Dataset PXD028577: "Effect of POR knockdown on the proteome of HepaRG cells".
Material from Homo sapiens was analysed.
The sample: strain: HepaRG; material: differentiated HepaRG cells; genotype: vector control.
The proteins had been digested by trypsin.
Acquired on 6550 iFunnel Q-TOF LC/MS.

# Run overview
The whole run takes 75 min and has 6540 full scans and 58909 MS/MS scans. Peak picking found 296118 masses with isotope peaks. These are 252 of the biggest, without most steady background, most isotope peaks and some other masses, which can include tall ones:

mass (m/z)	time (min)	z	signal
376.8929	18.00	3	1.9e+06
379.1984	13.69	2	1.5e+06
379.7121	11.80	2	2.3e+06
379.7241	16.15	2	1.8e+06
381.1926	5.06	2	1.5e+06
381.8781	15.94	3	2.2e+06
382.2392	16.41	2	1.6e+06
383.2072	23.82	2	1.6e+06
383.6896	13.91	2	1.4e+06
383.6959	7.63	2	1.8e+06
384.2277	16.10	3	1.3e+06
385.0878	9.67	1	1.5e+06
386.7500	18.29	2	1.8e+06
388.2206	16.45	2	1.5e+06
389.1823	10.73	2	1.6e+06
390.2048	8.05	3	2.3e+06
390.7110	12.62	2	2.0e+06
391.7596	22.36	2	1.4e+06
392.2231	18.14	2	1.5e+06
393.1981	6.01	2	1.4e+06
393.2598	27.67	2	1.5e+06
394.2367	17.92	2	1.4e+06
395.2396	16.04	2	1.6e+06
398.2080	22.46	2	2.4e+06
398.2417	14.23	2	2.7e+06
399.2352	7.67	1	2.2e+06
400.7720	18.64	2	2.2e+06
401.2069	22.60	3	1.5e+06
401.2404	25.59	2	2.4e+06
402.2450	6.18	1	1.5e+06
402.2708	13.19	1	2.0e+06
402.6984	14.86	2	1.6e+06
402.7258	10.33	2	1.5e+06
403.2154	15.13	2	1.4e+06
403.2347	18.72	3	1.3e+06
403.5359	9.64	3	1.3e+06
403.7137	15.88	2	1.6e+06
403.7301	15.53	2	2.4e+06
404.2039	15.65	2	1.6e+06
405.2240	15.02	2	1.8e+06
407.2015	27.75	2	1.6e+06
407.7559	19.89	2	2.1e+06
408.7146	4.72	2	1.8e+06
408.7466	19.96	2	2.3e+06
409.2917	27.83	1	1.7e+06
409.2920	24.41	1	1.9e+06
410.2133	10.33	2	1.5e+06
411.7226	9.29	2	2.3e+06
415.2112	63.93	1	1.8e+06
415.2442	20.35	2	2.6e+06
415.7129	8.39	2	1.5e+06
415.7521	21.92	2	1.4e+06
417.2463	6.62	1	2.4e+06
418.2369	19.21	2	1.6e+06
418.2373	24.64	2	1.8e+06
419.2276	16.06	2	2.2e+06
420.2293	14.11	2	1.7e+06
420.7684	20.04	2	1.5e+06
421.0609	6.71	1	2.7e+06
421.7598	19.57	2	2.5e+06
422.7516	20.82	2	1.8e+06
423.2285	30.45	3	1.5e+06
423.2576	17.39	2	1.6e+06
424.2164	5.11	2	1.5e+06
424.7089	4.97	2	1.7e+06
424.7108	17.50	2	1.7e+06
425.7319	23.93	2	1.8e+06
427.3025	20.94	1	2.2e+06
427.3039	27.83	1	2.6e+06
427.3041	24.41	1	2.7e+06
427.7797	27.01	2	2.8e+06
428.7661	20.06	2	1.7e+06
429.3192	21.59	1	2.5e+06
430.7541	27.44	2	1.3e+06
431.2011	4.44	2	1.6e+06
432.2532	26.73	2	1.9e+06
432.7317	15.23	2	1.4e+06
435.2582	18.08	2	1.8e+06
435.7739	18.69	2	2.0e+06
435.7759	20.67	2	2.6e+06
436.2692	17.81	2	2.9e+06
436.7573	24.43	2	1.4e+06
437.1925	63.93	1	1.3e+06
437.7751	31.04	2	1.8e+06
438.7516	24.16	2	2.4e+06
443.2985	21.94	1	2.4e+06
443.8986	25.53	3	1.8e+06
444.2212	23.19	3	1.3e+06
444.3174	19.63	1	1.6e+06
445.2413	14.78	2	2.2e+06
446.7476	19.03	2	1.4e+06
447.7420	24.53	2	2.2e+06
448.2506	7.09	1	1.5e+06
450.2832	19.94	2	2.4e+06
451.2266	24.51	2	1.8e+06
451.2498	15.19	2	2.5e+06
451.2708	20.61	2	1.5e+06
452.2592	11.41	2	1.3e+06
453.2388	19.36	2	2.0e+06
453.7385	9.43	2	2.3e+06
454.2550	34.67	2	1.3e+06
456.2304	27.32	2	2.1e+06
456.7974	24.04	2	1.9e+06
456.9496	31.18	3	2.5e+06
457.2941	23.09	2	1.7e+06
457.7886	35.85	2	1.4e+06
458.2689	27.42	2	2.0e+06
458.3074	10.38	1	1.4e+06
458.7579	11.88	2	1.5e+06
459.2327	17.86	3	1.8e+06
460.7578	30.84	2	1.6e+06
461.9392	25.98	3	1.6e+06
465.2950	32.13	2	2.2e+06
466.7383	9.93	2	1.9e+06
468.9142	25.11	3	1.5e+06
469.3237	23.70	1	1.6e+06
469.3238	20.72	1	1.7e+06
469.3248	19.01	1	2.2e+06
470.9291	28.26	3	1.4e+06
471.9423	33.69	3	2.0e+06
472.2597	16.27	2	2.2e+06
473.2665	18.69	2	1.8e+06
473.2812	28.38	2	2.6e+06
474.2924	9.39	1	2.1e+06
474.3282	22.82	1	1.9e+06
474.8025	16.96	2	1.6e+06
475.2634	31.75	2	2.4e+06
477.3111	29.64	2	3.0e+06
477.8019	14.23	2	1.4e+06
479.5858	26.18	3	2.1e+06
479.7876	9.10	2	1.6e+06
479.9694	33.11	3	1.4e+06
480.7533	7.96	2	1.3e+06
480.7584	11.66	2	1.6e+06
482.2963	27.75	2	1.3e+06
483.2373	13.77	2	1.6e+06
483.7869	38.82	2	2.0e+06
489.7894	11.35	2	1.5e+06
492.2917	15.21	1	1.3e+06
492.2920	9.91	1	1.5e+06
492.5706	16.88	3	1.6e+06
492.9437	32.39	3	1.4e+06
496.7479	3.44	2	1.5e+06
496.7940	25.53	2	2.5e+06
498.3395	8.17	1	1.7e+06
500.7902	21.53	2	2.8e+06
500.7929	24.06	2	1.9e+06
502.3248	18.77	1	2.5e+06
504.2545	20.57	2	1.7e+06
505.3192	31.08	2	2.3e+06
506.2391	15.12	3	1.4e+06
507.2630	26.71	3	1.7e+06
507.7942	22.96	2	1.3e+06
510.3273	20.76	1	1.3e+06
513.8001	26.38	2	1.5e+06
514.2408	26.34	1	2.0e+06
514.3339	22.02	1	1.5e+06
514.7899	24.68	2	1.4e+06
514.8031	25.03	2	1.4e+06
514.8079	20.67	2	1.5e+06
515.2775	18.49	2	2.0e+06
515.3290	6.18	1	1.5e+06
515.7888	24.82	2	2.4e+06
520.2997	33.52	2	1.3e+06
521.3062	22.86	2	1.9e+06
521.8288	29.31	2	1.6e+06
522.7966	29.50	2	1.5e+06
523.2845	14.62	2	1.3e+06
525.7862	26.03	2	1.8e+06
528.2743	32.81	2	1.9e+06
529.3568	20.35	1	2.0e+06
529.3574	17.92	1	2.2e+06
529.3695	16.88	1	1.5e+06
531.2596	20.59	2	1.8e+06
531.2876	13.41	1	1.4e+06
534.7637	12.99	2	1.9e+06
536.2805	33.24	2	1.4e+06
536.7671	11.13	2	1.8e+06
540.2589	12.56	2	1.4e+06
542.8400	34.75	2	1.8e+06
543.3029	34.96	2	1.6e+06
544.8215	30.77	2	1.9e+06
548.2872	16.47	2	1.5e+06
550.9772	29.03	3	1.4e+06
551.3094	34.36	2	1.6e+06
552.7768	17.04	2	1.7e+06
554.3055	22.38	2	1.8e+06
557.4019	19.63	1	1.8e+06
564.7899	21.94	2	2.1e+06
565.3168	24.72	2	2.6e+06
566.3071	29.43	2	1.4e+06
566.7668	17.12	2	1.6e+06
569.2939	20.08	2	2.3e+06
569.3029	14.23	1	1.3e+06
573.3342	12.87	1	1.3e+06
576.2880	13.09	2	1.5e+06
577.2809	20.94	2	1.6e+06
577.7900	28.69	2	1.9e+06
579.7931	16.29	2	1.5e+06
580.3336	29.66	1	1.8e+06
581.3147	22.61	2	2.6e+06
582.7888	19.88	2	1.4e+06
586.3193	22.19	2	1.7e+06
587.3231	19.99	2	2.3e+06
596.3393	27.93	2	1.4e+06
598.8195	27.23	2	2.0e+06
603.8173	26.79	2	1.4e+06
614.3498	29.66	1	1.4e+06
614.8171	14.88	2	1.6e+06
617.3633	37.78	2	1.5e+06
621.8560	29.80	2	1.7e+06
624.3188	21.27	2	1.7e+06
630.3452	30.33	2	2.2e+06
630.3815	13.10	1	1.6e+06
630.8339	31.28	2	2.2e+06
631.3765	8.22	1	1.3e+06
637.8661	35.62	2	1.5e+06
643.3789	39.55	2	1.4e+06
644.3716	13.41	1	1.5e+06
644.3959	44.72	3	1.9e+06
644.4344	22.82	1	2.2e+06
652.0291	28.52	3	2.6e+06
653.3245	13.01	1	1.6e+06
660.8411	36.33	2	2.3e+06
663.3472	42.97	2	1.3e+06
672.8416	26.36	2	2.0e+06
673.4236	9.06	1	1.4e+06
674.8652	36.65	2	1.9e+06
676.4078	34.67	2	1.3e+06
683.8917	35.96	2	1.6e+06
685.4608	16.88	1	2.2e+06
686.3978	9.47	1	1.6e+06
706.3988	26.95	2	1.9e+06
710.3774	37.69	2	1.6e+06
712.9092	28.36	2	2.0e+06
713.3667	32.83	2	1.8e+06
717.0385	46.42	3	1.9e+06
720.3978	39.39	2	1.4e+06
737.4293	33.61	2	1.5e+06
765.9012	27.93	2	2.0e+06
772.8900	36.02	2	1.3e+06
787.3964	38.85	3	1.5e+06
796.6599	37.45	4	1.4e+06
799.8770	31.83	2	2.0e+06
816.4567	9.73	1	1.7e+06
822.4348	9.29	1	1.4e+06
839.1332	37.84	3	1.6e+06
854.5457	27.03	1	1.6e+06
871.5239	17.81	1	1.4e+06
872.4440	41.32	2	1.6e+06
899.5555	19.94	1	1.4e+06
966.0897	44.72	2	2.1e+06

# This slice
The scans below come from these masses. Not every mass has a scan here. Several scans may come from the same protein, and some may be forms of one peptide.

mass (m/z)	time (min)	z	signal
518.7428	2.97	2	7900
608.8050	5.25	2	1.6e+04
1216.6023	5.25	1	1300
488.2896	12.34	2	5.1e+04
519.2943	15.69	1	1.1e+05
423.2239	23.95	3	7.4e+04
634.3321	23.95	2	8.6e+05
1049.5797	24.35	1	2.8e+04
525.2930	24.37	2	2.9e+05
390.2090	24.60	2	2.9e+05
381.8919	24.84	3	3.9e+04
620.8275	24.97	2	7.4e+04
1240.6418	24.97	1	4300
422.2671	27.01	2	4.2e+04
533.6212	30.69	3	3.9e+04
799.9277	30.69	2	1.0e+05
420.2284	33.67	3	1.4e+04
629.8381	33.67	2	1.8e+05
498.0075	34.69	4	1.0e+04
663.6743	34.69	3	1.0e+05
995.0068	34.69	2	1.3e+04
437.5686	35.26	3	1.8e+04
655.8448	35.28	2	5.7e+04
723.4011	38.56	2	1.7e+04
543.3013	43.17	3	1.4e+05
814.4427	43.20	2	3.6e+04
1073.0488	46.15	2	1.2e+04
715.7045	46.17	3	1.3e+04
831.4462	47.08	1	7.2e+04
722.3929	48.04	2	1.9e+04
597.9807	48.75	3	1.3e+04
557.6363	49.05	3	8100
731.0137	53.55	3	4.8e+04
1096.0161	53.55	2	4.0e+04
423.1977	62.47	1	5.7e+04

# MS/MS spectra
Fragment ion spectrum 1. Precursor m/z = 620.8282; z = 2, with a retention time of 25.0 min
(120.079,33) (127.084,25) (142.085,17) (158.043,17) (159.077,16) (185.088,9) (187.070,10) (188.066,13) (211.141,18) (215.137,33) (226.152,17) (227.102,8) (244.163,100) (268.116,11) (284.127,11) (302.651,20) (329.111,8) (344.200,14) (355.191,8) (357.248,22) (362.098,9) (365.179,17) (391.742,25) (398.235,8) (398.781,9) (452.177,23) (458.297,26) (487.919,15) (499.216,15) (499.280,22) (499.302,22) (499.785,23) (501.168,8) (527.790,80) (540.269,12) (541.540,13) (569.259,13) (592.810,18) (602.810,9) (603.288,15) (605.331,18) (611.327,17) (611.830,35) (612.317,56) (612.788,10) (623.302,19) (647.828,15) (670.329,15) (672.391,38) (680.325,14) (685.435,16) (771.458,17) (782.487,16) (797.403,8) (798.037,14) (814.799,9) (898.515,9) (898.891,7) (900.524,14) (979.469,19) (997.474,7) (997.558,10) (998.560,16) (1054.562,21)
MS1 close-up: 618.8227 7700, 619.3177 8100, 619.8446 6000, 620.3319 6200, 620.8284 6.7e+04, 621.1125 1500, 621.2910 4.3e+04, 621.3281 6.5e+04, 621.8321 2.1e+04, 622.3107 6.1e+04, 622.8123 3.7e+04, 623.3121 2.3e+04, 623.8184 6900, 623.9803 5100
Identified fragments: {"159.077": "a2", "187.070": "b2", "215.137": "internal TL", "226.152": "y2-H2O", "227.102": "internal PE", "244.163": "y2", "357.248": "y3", "452.177": "b5-H2O", "458.297": "y4", "499.280": "y9++", "499.785": "y9++ isotope", "527.790": "y10++", "569.259": "b6", "611.830": "prec-H2O++", "612.317": "prec-NH3++", "672.391": "y6", "771.458": "y7", "979.469": "b10-H2O", "997.474": "b10", "997.558": "y9", "1054.562": "y10"}
Leading candidate: GEGPEVDVTLPK
Confidence in the match: very likely
Source protein: Neuroblast differentiation-associated protein AHNAK (AHNAK, Q09666)

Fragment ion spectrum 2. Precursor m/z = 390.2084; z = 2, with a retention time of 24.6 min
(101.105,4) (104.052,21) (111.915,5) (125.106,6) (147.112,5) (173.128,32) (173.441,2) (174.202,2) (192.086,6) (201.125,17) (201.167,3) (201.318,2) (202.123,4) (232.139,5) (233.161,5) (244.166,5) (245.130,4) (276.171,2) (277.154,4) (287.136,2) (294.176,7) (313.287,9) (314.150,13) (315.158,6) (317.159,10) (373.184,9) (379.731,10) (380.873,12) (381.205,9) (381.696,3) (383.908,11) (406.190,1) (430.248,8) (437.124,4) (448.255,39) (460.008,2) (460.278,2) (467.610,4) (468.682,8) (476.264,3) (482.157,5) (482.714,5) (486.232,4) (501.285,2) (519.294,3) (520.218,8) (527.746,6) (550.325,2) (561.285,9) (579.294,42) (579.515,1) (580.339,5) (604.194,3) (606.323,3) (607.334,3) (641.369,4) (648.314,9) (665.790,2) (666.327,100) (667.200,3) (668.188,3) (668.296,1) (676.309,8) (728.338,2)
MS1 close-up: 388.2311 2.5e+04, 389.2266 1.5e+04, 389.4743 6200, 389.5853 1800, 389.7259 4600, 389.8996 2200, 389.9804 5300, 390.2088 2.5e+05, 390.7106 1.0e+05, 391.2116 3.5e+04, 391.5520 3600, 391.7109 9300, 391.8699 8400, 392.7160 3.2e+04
Identified fragments: {"104.052": "imm(M)", "147.112": "y1", "173.128": "a2", "201.125": "b2", "276.171": "y2-H2O", "277.154": "y2-NH3", "294.176": "y2", "314.150": "b3-H2O", "381.205": "prec-H2O++", "381.696": "prec-NH3++", "448.255": "y4", "486.232": "b5", "579.294": "y5", "648.314": "y6-H2O", "666.327": "y6"}
Leading candidate: ISMPGFK
Confidence in the match: near certain
Source protein: Neuroblast differentiation-associated protein AHNAK (AHNAK, Q09666)

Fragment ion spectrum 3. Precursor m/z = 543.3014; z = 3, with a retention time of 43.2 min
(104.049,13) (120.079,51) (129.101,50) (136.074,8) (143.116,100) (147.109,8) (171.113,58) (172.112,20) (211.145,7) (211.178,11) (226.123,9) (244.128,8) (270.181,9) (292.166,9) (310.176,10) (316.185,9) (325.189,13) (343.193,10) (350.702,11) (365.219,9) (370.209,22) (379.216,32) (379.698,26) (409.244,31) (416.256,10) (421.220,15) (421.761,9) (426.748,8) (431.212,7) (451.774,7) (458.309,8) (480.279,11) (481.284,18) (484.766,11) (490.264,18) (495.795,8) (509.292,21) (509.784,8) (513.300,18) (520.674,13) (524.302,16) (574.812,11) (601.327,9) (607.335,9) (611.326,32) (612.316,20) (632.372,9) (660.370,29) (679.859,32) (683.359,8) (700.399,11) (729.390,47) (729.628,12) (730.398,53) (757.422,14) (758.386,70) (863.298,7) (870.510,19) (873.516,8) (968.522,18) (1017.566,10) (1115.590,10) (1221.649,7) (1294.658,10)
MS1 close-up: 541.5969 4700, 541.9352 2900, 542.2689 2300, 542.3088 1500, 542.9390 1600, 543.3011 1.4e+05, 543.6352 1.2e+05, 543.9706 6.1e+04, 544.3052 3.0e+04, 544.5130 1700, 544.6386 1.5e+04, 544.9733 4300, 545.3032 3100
Identified fragments: {"120.079": "imm(F)", "129.101": "y1-H2O", "136.074": "imm(Y)", "143.116": "a2", "171.113": "b2", "211.145": "internal PL", "244.128": "internal DK", "270.181": "b3", "292.166": "y2-H2O", "310.176": "y2", "370.209": "b7-H2O++", "379.216": "b7++", "379.698": "y6++", "409.244": "y3", "426.748": "b8-H2O++", "480.279": "y4", "484.766": "y8++", "490.264": "internal VDKF", "509.292": "b9++", "513.300": "b5", "574.812": "b10++", "601.327": "b11-H2O++", "611.326": "y5", "632.372": "a6", "660.370": "b6", "679.859": "y11++", "729.390": "y12++", "757.422": "b7", "758.386": "y6", "870.510": "b8", "968.522": "y8", "1017.566": "b9", "1115.590": "y9"}
Leading candidate: GLVDKFPLFMAVYK
Confidence in the match: near certain
Source protein: Glycerol-3-phosphate dehydrogenase [NAD(+)], cytoplasmic (GPD1, P21695)

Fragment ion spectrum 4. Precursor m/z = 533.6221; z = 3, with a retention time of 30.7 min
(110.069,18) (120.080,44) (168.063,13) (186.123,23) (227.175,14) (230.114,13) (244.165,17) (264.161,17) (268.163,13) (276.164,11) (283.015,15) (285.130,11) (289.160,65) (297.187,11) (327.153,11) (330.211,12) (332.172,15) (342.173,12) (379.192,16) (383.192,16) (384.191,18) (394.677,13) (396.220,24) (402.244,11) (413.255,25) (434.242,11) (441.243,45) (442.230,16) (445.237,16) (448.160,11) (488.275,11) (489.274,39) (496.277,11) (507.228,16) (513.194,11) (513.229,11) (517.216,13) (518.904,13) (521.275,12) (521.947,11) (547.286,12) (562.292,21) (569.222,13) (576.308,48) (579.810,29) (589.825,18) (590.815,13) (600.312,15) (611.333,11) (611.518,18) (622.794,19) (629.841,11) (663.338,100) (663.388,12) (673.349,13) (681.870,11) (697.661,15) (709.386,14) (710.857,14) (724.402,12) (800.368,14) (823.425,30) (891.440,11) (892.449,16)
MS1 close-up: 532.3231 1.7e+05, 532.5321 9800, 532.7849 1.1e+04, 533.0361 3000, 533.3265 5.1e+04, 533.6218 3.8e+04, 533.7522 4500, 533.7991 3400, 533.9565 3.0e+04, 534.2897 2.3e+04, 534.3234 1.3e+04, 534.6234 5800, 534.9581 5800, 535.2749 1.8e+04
Identified fragments: {"186.123": "a3", "268.163": "internal VPA", "289.160": "y3", "332.172": "y7++", "342.173": "b4", "383.192": "internal PAVD", "396.220": "internal QVPA", "402.244": "y4", "441.243": "b5", "489.274": "y5", "496.277": "internal PAVDI", "521.275": "b6-NH3", "576.308": "y6", "579.810": "y12++", "663.338": "y7", "823.425": "b9", "891.440": "y9"}
Leading candidate: GGVQVPAVDISSSLGGR
Confidence in the match: near certain
Source protein: Neuroblast differentiation-associated protein AHNAK (AHNAK, Q09666)

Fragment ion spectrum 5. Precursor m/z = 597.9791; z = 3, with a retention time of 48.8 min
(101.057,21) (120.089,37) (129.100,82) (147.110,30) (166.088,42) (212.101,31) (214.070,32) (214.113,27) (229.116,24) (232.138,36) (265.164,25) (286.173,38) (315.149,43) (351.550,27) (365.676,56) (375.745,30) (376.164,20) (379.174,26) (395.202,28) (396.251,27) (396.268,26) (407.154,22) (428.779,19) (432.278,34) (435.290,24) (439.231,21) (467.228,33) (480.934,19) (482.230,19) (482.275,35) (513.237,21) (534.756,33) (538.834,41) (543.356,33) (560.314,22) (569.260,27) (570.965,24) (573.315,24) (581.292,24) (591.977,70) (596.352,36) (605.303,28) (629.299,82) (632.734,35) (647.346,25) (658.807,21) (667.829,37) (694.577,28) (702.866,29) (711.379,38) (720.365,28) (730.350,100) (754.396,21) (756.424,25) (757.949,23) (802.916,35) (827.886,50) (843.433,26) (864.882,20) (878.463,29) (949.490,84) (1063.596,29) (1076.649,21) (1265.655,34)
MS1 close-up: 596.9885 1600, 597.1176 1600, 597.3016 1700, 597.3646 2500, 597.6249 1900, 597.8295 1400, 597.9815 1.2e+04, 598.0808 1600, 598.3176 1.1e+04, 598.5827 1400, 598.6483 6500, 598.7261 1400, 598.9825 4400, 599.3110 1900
Identified fragments: {"232.138": "y2", "286.173": "internal ALT", "315.149": "y5++", "365.676": "y6++", "395.202": "y3", "439.231": "a4", "467.228": "b4", "482.230": "y4", "573.315": "b10-H2O++", "591.977": "prec-H2O+++", "629.299": "y5", "647.346": "b11-NH3++", "711.379": "y12-NH3++", "730.350": "y6", "843.433": "y7", "878.463": "b7", "949.490": "b8"}
Leading candidate: C[Pyro-carbamidomethyl]PLLKPWALTFSYGR
Confidence in the match: likely
Source protein: Fructose-bisphosphate aldolase A (ALDOA, P04075), if the peptide is right

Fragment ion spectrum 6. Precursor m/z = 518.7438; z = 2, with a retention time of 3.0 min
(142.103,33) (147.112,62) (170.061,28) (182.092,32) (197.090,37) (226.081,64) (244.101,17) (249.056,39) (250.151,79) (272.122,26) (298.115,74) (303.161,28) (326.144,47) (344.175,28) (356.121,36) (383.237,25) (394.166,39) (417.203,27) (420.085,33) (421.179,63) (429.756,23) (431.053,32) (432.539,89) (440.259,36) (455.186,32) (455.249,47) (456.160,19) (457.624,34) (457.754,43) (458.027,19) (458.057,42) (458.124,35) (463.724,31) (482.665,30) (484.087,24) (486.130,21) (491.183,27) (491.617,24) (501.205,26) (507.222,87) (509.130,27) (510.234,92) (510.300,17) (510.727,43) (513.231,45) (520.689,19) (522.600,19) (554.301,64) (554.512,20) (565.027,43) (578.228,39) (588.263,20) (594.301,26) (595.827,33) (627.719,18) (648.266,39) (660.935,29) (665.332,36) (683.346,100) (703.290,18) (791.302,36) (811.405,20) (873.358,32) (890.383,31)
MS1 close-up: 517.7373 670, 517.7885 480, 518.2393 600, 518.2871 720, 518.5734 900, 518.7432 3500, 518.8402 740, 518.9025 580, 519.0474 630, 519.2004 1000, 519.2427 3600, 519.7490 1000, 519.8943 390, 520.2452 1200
Identified fragments: {"147.112": "y1", "226.081": "b3", "383.237": "y3", "440.259": "y4", "510.234": "prec-NH3++", "554.301": "y5", "665.332": "y6-H2O", "683.346": "y6", "791.302": "b8", "811.405": "y7"}
Leading candidate: AN[Ammonia-loss]GQENGHVK
Confidence in the match: likely
Source protein: Myristoylated alanine-rich C-kinase substrate (MARCKS, P29966) (or a close relative), if the peptide is right

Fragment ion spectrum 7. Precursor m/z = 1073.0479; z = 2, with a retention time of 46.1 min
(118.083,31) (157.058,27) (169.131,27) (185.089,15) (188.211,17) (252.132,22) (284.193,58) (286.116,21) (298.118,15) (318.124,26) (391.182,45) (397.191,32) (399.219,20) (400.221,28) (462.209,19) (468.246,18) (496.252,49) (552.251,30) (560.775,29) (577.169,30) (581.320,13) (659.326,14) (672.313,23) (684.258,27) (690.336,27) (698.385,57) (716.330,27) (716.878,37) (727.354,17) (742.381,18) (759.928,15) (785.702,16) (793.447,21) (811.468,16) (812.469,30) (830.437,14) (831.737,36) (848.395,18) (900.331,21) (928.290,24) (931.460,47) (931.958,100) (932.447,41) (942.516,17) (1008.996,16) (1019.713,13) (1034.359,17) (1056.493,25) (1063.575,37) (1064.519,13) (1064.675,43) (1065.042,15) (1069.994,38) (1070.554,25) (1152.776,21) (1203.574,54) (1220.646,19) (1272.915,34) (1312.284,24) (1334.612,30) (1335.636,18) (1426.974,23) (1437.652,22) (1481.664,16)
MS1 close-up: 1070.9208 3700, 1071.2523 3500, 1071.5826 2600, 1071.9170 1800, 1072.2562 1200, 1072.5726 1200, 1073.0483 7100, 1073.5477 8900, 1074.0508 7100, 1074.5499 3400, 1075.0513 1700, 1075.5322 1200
Identified fragments: {"284.193": "b3", "391.182": "y3", "462.209": "y4", "581.320": "b6-H2O", "672.313": "y6-H2O", "690.336": "y6", "698.385": "b7", "793.447": "b8-H2O", "811.468": "b8", "848.395": "y8", "931.460": "y18++", "931.958": "y18++ isotope", "942.516": "b9", "1064.519": "prec-NH3++", "1070.554": "b11", "1203.574": "y12", "1334.612": "y13"}
Leading candidate: LGIPMSVLMGANIASEVADEK
Confidence in the match: very likely
Source protein: Glycerol-3-phosphate dehydrogenase [NAD(+)], cytoplasmic (GPD1, P21695)

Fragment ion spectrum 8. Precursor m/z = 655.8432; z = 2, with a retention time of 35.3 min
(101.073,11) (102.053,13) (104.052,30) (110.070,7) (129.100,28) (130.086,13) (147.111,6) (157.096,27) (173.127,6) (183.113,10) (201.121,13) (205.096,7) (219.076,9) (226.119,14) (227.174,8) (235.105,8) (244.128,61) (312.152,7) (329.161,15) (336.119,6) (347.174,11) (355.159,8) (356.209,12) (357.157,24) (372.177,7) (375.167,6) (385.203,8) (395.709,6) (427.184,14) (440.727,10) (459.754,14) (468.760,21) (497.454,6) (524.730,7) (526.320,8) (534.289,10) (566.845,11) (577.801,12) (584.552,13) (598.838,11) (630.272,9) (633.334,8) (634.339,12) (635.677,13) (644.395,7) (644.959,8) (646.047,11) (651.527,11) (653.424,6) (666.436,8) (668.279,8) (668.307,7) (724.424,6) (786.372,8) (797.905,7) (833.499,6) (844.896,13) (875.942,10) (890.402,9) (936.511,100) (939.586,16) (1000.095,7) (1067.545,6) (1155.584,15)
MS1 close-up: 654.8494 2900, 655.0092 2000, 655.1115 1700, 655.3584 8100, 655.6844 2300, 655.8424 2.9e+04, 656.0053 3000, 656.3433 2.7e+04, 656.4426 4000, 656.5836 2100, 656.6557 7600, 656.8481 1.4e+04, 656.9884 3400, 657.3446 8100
Identified fragments: {"104.052": "imm(M)", "110.070": "imm(H)", "129.100": "a1", "130.086": "y1-NH3", "147.111": "y1", "157.096": "b1", "226.119": "b2-H2O", "244.128": "b2", "312.152": "internal PDV", "347.174": "a3", "357.157": "b3-H2O", "375.167": "b3", "459.754": "y8-H2O++", "468.760": "y8++", "534.289": "y9++", "577.801": "y10++", "668.307": "b6-H2O", "724.424": "y6", "936.511": "y8", "1067.545": "y9"}
Leading candidate: [Carbamyl]-ISMPDVDLHLK
Confidence in the match: very likely
Source protein: Neuroblast differentiation-associated protein AHNAK (AHNAK, Q09666)

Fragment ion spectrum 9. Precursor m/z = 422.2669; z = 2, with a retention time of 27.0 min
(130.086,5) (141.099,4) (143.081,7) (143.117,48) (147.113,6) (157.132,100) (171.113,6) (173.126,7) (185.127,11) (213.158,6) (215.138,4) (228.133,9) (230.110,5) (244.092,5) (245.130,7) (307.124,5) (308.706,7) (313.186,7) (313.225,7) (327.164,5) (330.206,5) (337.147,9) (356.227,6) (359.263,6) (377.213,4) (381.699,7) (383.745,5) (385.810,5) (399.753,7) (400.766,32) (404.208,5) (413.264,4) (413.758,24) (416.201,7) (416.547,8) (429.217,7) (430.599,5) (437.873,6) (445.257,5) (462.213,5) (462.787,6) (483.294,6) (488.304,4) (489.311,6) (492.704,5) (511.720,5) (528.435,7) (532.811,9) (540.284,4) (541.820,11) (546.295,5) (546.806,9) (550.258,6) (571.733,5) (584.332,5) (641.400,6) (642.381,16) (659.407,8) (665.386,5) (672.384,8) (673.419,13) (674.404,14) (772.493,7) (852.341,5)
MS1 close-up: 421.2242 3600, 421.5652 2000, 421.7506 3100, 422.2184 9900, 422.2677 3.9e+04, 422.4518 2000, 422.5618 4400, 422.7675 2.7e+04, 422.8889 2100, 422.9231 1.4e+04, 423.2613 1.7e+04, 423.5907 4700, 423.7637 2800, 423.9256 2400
Identified fragments: {"130.086": "y1-NH3", "147.113": "y1", "157.132": "a2", "185.127": "b2", "330.206": "y5++", "356.227": "b3", "413.264": "prec-H2O++", "413.758": "prec-NH3++", "488.304": "y4", "584.332": "b5", "641.400": "y5-H2O", "642.381": "y5-NH3", "659.407": "y5", "772.493": "y6"}
Leading candidate: ALK[Carbamyl]DLLK
Confidence in the match: very likely
Source protein: Prostaglandin reductase 1 (PTGR1, Q14914) (or a close relative)

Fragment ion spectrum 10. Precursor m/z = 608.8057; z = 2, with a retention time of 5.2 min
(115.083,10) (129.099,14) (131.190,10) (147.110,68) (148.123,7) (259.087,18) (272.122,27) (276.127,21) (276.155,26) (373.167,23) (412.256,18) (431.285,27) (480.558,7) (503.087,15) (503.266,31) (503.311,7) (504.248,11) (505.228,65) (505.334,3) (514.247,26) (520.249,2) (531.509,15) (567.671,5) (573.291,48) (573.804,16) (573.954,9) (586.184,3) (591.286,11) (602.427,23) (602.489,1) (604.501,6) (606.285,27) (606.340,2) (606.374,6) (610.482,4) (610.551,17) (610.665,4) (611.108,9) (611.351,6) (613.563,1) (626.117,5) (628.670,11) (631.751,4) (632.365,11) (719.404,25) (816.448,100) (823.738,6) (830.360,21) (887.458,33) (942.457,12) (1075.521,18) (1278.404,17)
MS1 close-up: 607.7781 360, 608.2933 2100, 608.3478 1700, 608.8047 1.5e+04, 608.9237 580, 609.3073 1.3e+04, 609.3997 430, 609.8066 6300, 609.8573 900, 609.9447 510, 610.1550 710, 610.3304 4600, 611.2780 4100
Identified fragments: {"147.110": "y1", "272.122": "b3", "276.155": "y2", "412.256": "internal PSKV", "573.291": "y10++", "632.365": "y5", "719.404": "y6", "816.448": "y7"}
Leading candidate: AAEEPSKVEEK
Confidence in the match: near certain
Source protein: Myristoylated alanine-rich C-kinase substrate (MARCKS, P29966)

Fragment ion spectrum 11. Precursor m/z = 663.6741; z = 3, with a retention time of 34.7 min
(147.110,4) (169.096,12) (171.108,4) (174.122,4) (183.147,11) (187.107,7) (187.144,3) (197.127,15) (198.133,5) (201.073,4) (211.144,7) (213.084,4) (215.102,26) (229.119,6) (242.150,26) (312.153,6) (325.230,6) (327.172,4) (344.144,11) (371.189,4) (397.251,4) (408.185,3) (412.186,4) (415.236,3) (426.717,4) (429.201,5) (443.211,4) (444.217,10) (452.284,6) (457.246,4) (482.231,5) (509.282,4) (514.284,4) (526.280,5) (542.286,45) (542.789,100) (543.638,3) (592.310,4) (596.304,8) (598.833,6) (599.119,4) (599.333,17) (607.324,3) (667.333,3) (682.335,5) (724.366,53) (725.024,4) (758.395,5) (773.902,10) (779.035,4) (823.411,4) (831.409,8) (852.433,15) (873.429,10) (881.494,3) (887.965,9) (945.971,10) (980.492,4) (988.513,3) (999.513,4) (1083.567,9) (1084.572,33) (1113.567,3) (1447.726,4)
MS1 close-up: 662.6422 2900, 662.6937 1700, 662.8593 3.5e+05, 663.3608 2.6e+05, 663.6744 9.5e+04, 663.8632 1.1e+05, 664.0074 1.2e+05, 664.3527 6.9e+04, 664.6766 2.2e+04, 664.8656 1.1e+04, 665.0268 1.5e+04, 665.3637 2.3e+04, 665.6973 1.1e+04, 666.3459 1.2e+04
Identified fragments: {"147.110": "y1", "187.107": "a2", "215.102": "b2", "312.153": "internal DVP", "344.144": "internal DID", "371.189": "internal DVGV", "397.251": "y3", "426.717": "y7++", "443.211": "b4", "482.231": "y8-NH3++", "514.284": "a5", "542.286": "b5", "592.310": "y16+++", "596.304": "internal PDVGVQ", "667.333": "y12-NH3++", "724.366": "y13++", "773.902": "y14++", "831.409": "y15++", "852.433": "y7", "887.965": "y16++", "980.492": "y8", "1447.726": "y13"}
Leading candidate: VDIDVPDVGVQGPDWHLK
Confidence in the match: very likely
Source protein: Neuroblast differentiation-associated protein AHNAK (AHNAK, Q09666)

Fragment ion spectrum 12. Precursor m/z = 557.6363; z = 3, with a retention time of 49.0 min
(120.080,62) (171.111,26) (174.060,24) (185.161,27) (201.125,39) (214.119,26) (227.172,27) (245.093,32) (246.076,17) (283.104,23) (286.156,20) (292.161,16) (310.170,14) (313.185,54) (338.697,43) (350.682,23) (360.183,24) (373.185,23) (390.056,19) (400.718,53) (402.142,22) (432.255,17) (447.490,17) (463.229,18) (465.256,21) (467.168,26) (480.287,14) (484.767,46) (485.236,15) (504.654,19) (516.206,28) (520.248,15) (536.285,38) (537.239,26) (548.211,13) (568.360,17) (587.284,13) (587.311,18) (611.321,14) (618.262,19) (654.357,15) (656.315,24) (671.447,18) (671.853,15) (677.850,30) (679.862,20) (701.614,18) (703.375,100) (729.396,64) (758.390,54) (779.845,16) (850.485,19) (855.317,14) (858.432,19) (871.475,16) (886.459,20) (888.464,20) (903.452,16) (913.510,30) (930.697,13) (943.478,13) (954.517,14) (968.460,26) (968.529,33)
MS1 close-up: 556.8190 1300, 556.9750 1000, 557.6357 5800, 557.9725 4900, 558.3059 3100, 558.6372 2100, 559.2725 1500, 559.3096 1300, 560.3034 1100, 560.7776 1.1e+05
Against scan 3, the neutral mass is about 43.00 Da heavier. The peaks in common include scan 3's y5, y6, y8, y8++, y11++ and y12++. Shifted by that mass, divided by the ion's charge: that scan's b2 to 214.119, b3 to 313.185, b6 to 703.375, b7++ to 400.718, b8 to 913.510.
Identified fragments: {"120.080": "imm(F)", "214.119": "b2", "313.185": "b3", "400.718": "b7++", "484.767": "y8++", "587.311": "b10-H2O++", "611.321": "y5", "679.862": "y11++", "703.375": "b6", "729.396": "y12++", "758.390": "y6", "871.475": "y7", "913.510": "b8", "968.529": "y8"}
Leading candidate: [Carbamyl]-GLVDKFPLFMAVYK
Confidence in the match: very likely
Source protein: Glycerol-3-phosphate dehydrogenase [NAD(+)], cytoplasmic (GPD1, P21695)

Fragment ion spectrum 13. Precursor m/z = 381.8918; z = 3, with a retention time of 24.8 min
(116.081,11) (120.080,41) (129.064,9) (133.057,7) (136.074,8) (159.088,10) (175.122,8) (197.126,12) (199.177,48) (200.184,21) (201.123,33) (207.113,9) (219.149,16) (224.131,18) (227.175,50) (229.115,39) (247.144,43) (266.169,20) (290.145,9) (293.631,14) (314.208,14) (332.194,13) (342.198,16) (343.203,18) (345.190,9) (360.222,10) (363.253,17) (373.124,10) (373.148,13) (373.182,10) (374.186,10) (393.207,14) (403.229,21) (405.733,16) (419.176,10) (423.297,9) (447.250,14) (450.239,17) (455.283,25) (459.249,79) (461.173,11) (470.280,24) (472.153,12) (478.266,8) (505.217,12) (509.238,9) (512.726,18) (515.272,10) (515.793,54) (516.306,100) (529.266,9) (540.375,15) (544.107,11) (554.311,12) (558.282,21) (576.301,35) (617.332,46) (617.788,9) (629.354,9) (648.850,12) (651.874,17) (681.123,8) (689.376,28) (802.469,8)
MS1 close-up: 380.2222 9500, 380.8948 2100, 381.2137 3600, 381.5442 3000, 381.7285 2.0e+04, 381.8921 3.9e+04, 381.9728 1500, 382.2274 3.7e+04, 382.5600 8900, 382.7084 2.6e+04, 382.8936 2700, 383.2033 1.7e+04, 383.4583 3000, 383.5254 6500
Identified fragments: {"199.177": "a2", "227.175": "b2", "314.208": "a3", "342.198": "b3", "345.190": "y6++", "450.239": "y8-H2O++", "455.283": "b4", "459.249": "y8++", "515.793": "y9++", "558.282": "y5-H2O", "576.301": "y5", "689.376": "y6", "802.469": "y7"}
Leading candidate: LLDLLKGDEK
Confidence in the match: near certain
Source protein: Outer dynein arm-docking complex subunit 3 (ODAD3, A5D8V7)

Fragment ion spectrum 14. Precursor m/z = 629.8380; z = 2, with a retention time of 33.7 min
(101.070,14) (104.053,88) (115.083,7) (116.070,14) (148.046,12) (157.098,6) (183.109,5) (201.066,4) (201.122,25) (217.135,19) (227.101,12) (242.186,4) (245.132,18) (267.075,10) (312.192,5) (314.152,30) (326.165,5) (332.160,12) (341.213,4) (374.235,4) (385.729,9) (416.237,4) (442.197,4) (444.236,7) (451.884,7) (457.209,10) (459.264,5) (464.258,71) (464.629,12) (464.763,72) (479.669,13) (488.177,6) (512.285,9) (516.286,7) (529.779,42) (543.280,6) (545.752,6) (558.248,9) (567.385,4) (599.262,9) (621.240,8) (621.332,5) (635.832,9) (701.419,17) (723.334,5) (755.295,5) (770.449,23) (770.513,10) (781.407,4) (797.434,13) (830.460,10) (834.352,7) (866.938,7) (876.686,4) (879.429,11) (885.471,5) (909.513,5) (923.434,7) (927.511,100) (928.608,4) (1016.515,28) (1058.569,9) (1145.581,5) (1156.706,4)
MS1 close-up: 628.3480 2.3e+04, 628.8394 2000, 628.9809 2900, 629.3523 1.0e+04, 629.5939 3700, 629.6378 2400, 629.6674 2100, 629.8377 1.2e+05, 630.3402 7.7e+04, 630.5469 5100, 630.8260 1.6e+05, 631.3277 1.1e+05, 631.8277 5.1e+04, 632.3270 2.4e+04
Identified fragments: {"104.053": "imm(M)", "183.109": "b2-H2O", "201.122": "b2", "227.101": "internal PE", "242.186": "y2-H2O", "314.152": "b3-H2O", "332.160": "b3", "374.235": "y3", "457.209": "internal MPEV", "464.258": "y8++", "464.763": "y8++ isotope", "529.779": "y9++", "558.248": "b5", "621.332": "prec-NH3++", "701.419": "y6", "830.460": "y7", "909.513": "y8-H2O", "927.511": "y8", "1145.581": "y10"}
Leading candidate: ISMPEVDLNLK
Confidence in the match: near certain
Source protein: Neuroblast differentiation-associated protein AHNAK (AHNAK, Q09666)

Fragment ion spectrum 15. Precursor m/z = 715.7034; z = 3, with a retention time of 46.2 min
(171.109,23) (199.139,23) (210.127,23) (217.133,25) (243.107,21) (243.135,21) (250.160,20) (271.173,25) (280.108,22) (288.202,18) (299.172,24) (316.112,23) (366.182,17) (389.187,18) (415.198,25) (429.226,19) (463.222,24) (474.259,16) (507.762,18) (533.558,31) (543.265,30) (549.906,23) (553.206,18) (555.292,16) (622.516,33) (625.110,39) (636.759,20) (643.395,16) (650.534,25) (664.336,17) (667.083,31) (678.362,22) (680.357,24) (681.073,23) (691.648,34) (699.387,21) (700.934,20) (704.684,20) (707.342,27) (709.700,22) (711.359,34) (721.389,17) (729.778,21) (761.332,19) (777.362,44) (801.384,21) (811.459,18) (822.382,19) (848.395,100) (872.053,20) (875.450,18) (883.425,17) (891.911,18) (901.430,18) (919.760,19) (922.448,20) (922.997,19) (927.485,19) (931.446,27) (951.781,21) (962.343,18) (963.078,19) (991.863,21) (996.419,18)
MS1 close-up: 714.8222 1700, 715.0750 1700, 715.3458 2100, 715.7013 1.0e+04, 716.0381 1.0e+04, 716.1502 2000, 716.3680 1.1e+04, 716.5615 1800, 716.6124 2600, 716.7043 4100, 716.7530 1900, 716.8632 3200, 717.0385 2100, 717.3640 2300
Same neutral mass as scan 7, at another charge and at about the same time. The peaks in common include scan 7's b8, y8 and y18++.
Identified fragments: {"171.109": "b2", "389.187": "y7++", "543.265": "y5-H2O", "709.700": "prec-H2O+++", "777.362": "y7", "811.459": "b8", "848.395": "y8", "922.448": "y18-H2O++", "931.446": "y18++"}
Leading candidate: LGIPMSVLMGANIASEVADEK
Confidence in the match: toss-up
Source protein: Glycerol-3-phosphate dehydrogenase [NAD(+)], cytoplasmic (GPD1, P21695), if the peptide is right

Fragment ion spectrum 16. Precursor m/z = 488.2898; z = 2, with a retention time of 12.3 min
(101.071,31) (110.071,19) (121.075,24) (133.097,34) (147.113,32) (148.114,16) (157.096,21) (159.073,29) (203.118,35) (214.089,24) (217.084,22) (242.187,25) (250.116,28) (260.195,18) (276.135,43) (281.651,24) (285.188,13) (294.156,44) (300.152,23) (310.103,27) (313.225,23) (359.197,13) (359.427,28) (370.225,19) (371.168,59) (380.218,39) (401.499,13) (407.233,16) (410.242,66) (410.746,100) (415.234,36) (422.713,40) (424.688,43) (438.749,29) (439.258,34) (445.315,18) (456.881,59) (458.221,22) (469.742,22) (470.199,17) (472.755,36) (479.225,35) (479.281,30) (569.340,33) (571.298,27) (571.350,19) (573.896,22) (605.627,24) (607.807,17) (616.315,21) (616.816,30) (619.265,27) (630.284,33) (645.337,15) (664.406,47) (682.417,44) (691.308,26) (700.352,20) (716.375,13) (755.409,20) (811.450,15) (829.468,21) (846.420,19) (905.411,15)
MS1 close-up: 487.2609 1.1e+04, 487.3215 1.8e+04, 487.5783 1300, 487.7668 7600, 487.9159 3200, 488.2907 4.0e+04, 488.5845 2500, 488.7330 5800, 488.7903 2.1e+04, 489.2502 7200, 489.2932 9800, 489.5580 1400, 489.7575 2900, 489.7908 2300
Identified fragments: {"110.071": "imm(H)", "147.113": "y1", "157.096": "b2", "260.195": "y2", "294.156": "b3", "407.233": "b4", "410.242": "y7++", "415.234": "b8++", "438.749": "y8++", "479.281": "prec-H2O++", "569.340": "y5", "645.337": "b6", "664.406": "y6-H2O", "682.417": "y6", "716.375": "b7", "811.450": "b8-H2O", "829.468": "b8"}
Leading candidate: VGHLTHALK
Confidence in the match: near certain
Source protein: Acetyl-CoA acetyltransferase, mitochondrial (ACAT1, P24752)

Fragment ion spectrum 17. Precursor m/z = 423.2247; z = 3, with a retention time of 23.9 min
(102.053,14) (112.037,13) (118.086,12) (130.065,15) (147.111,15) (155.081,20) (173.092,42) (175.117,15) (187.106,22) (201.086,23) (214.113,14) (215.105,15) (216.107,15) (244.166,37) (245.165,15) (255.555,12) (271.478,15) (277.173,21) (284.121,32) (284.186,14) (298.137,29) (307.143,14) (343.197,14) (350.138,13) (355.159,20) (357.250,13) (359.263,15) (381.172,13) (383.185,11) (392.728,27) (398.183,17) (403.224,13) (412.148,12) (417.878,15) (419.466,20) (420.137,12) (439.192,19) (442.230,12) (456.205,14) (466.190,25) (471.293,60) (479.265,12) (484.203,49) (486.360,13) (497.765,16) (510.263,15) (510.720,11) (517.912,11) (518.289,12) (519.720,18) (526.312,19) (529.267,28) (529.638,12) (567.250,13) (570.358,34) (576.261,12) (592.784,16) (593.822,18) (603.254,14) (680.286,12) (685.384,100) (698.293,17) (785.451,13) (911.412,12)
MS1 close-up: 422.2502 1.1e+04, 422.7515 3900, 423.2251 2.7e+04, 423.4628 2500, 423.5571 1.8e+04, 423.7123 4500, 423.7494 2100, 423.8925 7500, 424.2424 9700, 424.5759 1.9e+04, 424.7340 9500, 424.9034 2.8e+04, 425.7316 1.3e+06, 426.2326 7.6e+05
Identified fragments: {"102.053": "imm(E)", "147.111": "y1", "155.081": "internal GP", "173.092": "a2", "201.086": "b2", "244.166": "y2", "277.173": "y5-NH3++", "284.121": "internal EGP", "343.197": "y6++", "355.159": "b4", "357.250": "y3", "392.728": "y7++", "442.230": "internal DVNL", "456.205": "a5", "466.190": "b5-H2O", "471.293": "y4", "484.203": "b5", "570.358": "y5", "680.286": "b7-H2O", "685.384": "y6", "698.293": "b7", "911.412": "b9"}
Leading candidate: AEGPEVDVNLPK
Confidence in the match: very likely
Source protein: Neuroblast differentiation-associated protein AHNAK (AHNAK, Q09666)

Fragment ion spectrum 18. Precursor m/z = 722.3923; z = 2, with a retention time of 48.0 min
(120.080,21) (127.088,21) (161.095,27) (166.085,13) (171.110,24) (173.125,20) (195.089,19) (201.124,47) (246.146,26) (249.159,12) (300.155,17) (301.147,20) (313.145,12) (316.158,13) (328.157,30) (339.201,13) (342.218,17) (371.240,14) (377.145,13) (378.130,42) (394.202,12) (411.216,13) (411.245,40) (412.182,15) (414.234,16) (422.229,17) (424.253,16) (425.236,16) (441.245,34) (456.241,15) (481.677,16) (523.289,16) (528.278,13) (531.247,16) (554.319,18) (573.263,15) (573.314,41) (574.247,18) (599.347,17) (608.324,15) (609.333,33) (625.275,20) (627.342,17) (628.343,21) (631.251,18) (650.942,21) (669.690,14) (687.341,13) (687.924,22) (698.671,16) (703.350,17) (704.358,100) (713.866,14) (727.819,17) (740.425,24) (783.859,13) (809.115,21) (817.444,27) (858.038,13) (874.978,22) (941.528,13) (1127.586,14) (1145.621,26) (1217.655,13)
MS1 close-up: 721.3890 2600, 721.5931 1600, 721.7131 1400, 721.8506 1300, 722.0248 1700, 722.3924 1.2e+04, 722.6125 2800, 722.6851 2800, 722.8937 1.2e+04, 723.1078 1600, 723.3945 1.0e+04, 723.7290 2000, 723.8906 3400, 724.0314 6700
Identified fragments: {"120.080": "imm(F)", "173.125": "a2", "201.124": "b2", "246.146": "y2", "377.145": "internal FDN", "414.234": "b4", "424.253": "internal NVLP", "441.245": "internal NNVL", "528.278": "b5", "573.263": "internal PVFDN", "599.347": "a6", "609.333": "b6-H2O", "627.342": "b6", "687.341": "y6-NH3", "704.358": "y6", "740.425": "b7", "817.444": "y7", "1127.586": "y10-NH3"}
Leading candidate: ISVNNVLPVFDNL
Confidence in the match: near certain
Source protein: Cathepsin D (CTSD, P07339)

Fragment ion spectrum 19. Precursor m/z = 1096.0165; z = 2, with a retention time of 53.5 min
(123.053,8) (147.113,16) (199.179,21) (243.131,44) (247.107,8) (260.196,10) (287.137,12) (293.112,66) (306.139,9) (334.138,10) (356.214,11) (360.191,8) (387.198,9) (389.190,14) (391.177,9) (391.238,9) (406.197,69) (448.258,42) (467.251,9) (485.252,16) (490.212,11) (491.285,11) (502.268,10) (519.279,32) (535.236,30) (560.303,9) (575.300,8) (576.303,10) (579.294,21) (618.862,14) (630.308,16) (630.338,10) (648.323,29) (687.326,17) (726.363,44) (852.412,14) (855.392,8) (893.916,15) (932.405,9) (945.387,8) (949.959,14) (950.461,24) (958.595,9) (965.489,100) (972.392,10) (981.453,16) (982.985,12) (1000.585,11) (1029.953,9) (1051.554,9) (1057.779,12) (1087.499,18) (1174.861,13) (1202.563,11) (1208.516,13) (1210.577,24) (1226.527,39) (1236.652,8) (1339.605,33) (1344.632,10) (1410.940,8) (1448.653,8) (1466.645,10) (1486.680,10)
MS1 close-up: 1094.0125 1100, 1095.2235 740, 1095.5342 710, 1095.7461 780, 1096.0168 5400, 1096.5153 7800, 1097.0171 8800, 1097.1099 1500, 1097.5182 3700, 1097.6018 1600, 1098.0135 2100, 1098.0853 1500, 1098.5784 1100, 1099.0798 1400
Identified fragments: {"147.113": "y1", "243.131": "internal IE", "260.196": "y2", "293.112": "b2", "334.138": "internal EGF", "356.214": "internal IIE", "387.198": "internal PAAF", "391.238": "y3", "406.197": "b3", "448.258": "y4", "491.285": "a4", "519.279": "b4", "579.294": "y5", "630.308": "b5-H2O", "648.323": "b5", "687.326": "b6-H2O", "726.363": "y6", "852.412": "b7", "949.959": "y17++", "950.461": "y17++ isotope", "965.489": "y9", "981.453": "b8", "1087.499": "prec-NH3++", "1208.516": "b10-H2O", "1210.577": "y11", "1226.527": "b10", "1339.605": "y12", "1448.653": "b13-NH3", "1486.680": "y13"}
Leading candidate: EYIIEGFENMPAAFMGMLK
Confidence in the match: near certain
Source protein: Prostaglandin reductase 1 (PTGR1, Q14914)

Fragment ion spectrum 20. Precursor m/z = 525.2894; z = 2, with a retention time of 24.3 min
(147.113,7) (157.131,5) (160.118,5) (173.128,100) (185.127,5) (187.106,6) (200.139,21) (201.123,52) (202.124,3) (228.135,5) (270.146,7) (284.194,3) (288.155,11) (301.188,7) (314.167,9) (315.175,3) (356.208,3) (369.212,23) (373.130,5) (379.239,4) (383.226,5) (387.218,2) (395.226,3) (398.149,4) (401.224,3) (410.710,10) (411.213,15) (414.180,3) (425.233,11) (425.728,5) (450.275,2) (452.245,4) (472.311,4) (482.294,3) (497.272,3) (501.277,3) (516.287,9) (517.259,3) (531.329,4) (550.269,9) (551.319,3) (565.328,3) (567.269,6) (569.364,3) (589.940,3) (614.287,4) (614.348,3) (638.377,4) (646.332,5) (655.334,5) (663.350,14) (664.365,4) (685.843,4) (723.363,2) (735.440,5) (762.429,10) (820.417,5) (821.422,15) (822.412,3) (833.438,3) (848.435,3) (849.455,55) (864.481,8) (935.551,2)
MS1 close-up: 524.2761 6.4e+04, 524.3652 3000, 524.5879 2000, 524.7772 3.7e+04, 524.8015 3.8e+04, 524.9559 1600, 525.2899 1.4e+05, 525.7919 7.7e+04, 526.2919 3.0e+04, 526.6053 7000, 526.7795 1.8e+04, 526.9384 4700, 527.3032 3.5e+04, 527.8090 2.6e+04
Identified fragments: {"173.128": "a2", "187.106": "internal VS", "200.139": "internal LN-CO", "201.123": "b2", "202.124": "b2 isotope", "228.135": "internal LN", "270.146": "b3-H2O", "288.155": "b3", "369.212": "b4-H2O", "387.218": "b4", "425.233": "y8++", "482.294": "b5-H2O", "516.287": "prec-H2O++", "550.269": "y5", "614.348": "b6", "646.332": "y6-NH3", "663.350": "y6", "762.429": "y7", "849.455": "y8"}
Leading candidate: TVSVLNGGFR
Confidence in the match: near certain
Source protein: Thiosulfate sulfurtransferase (TST, Q16762)

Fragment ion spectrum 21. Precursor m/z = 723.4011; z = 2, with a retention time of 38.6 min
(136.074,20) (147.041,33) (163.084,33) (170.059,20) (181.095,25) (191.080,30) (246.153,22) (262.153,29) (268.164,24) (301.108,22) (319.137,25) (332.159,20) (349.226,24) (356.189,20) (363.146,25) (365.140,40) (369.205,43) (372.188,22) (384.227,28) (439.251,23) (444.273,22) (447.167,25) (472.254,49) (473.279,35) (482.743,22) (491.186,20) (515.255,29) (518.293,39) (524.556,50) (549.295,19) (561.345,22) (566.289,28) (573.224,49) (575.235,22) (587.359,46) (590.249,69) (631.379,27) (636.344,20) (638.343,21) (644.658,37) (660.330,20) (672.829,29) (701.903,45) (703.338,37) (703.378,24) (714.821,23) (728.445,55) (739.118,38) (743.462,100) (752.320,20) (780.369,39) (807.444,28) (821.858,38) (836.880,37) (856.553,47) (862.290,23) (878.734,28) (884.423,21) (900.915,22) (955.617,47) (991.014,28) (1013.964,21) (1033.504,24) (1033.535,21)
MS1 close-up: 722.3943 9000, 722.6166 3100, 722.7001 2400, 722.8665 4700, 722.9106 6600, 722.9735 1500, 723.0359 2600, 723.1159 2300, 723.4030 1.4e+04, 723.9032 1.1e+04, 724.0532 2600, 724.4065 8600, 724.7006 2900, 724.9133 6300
Identified fragments: no assignments
Leading candidate: no confident match

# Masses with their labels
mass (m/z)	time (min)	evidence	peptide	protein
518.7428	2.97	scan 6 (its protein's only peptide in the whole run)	AN[Ammonia-loss]GQENGHVK (uncertain)	MARCKS (or a close relative), if the peptide is right (rests on one peptide)
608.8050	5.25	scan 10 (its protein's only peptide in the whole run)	AAEEPSKVEEK	MARCKS (rests on one peptide)
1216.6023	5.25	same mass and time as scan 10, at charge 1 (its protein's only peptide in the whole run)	AAEEPSKVEEK	MARCKS (rests on one peptide)
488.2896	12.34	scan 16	VGHLTHALK	ACAT1
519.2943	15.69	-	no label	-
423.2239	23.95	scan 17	AEGPEVDVNLPK	AHNAK
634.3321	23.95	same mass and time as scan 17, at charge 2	AEGPEVDVNLPK	AHNAK
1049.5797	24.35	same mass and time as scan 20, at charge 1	TVSVLNGGFR	TST
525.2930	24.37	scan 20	TVSVLNGGFR	TST
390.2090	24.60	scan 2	ISMPGFK	AHNAK
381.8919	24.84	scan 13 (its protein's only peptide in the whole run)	LLDLLKGDEK	ODAD3 (rests on one peptide)
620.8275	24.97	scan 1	GEGPEVDVTLPK	AHNAK
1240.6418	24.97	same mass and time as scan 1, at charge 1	GEGPEVDVTLPK	AHNAK
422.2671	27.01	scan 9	ALK[Carbamyl]DLLK	PTGR1 (or a close relative)
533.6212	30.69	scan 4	GGVQVPAVDISSSLGGR	AHNAK
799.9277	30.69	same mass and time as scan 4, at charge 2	GGVQVPAVDISSSLGGR	AHNAK
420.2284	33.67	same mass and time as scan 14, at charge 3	ISMPEVDLNLK	AHNAK
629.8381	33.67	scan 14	ISMPEVDLNLK	AHNAK
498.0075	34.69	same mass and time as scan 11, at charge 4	VDIDVPDVGVQGPDWHLK	AHNAK
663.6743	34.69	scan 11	VDIDVPDVGVQGPDWHLK	AHNAK
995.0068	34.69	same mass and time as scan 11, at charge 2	VDIDVPDVGVQGPDWHLK	AHNAK
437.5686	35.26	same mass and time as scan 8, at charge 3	[Carbamyl]-ISMPDVDLHLK	AHNAK
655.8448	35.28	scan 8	[Carbamyl]-ISMPDVDLHLK	AHNAK
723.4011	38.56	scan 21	no label	-
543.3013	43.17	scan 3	GLVDKFPLFMAVYK	GPD1
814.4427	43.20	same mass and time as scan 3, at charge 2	GLVDKFPLFMAVYK	GPD1
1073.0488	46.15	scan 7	LGIPMSVLMGANIASEVADEK	GPD1
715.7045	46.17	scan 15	LGIPMSVLMGANIASEVADEK (uncertain)	GPD1, if the peptide is right
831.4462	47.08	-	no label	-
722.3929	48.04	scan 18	ISVNNVLPVFDNL	CTSD
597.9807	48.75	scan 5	C[Pyro-carbamidomethyl]PLLKPWALTFSYGR (uncertain)	ALDOA, if the peptide is right
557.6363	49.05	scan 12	[Carbamyl]-GLVDKFPLFMAVYK	GPD1
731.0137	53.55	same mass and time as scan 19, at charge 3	EYIIEGFENMPAAFMGMLK	PTGR1
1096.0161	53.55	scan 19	EYIIEGFENMPAAFMGMLK	PTGR1
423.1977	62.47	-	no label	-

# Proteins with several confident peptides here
- Scans 1, 2, 4, 8, 11, 14 and 17: 7 peptides of Neuroblast differentiation-associated protein AHNAK (AHNAK, Q09666). These scans cover residues 271-287, 764-775, 818-828, 2774-2780, 3004-3021, 3617-3628 and 4129-4139 of its 5890 residues.
- Scans 3, 7 and 12: 2 peptides of Glycerol-3-phosphate dehydrogenase [NAD(+)], cytoplasmic (GPD1, P21695). These scans cover residues 140-160 and 314-327 of its 349 residues. Scan 15 may belong here too.
- Scans 9 and 19: 2 peptides of Prostaglandin reductase 1 (PTGR1, Q14914). These scans cover residues 283-289 and 300-318 of its 329 residues. 1 of the peptides could also come from a close relative.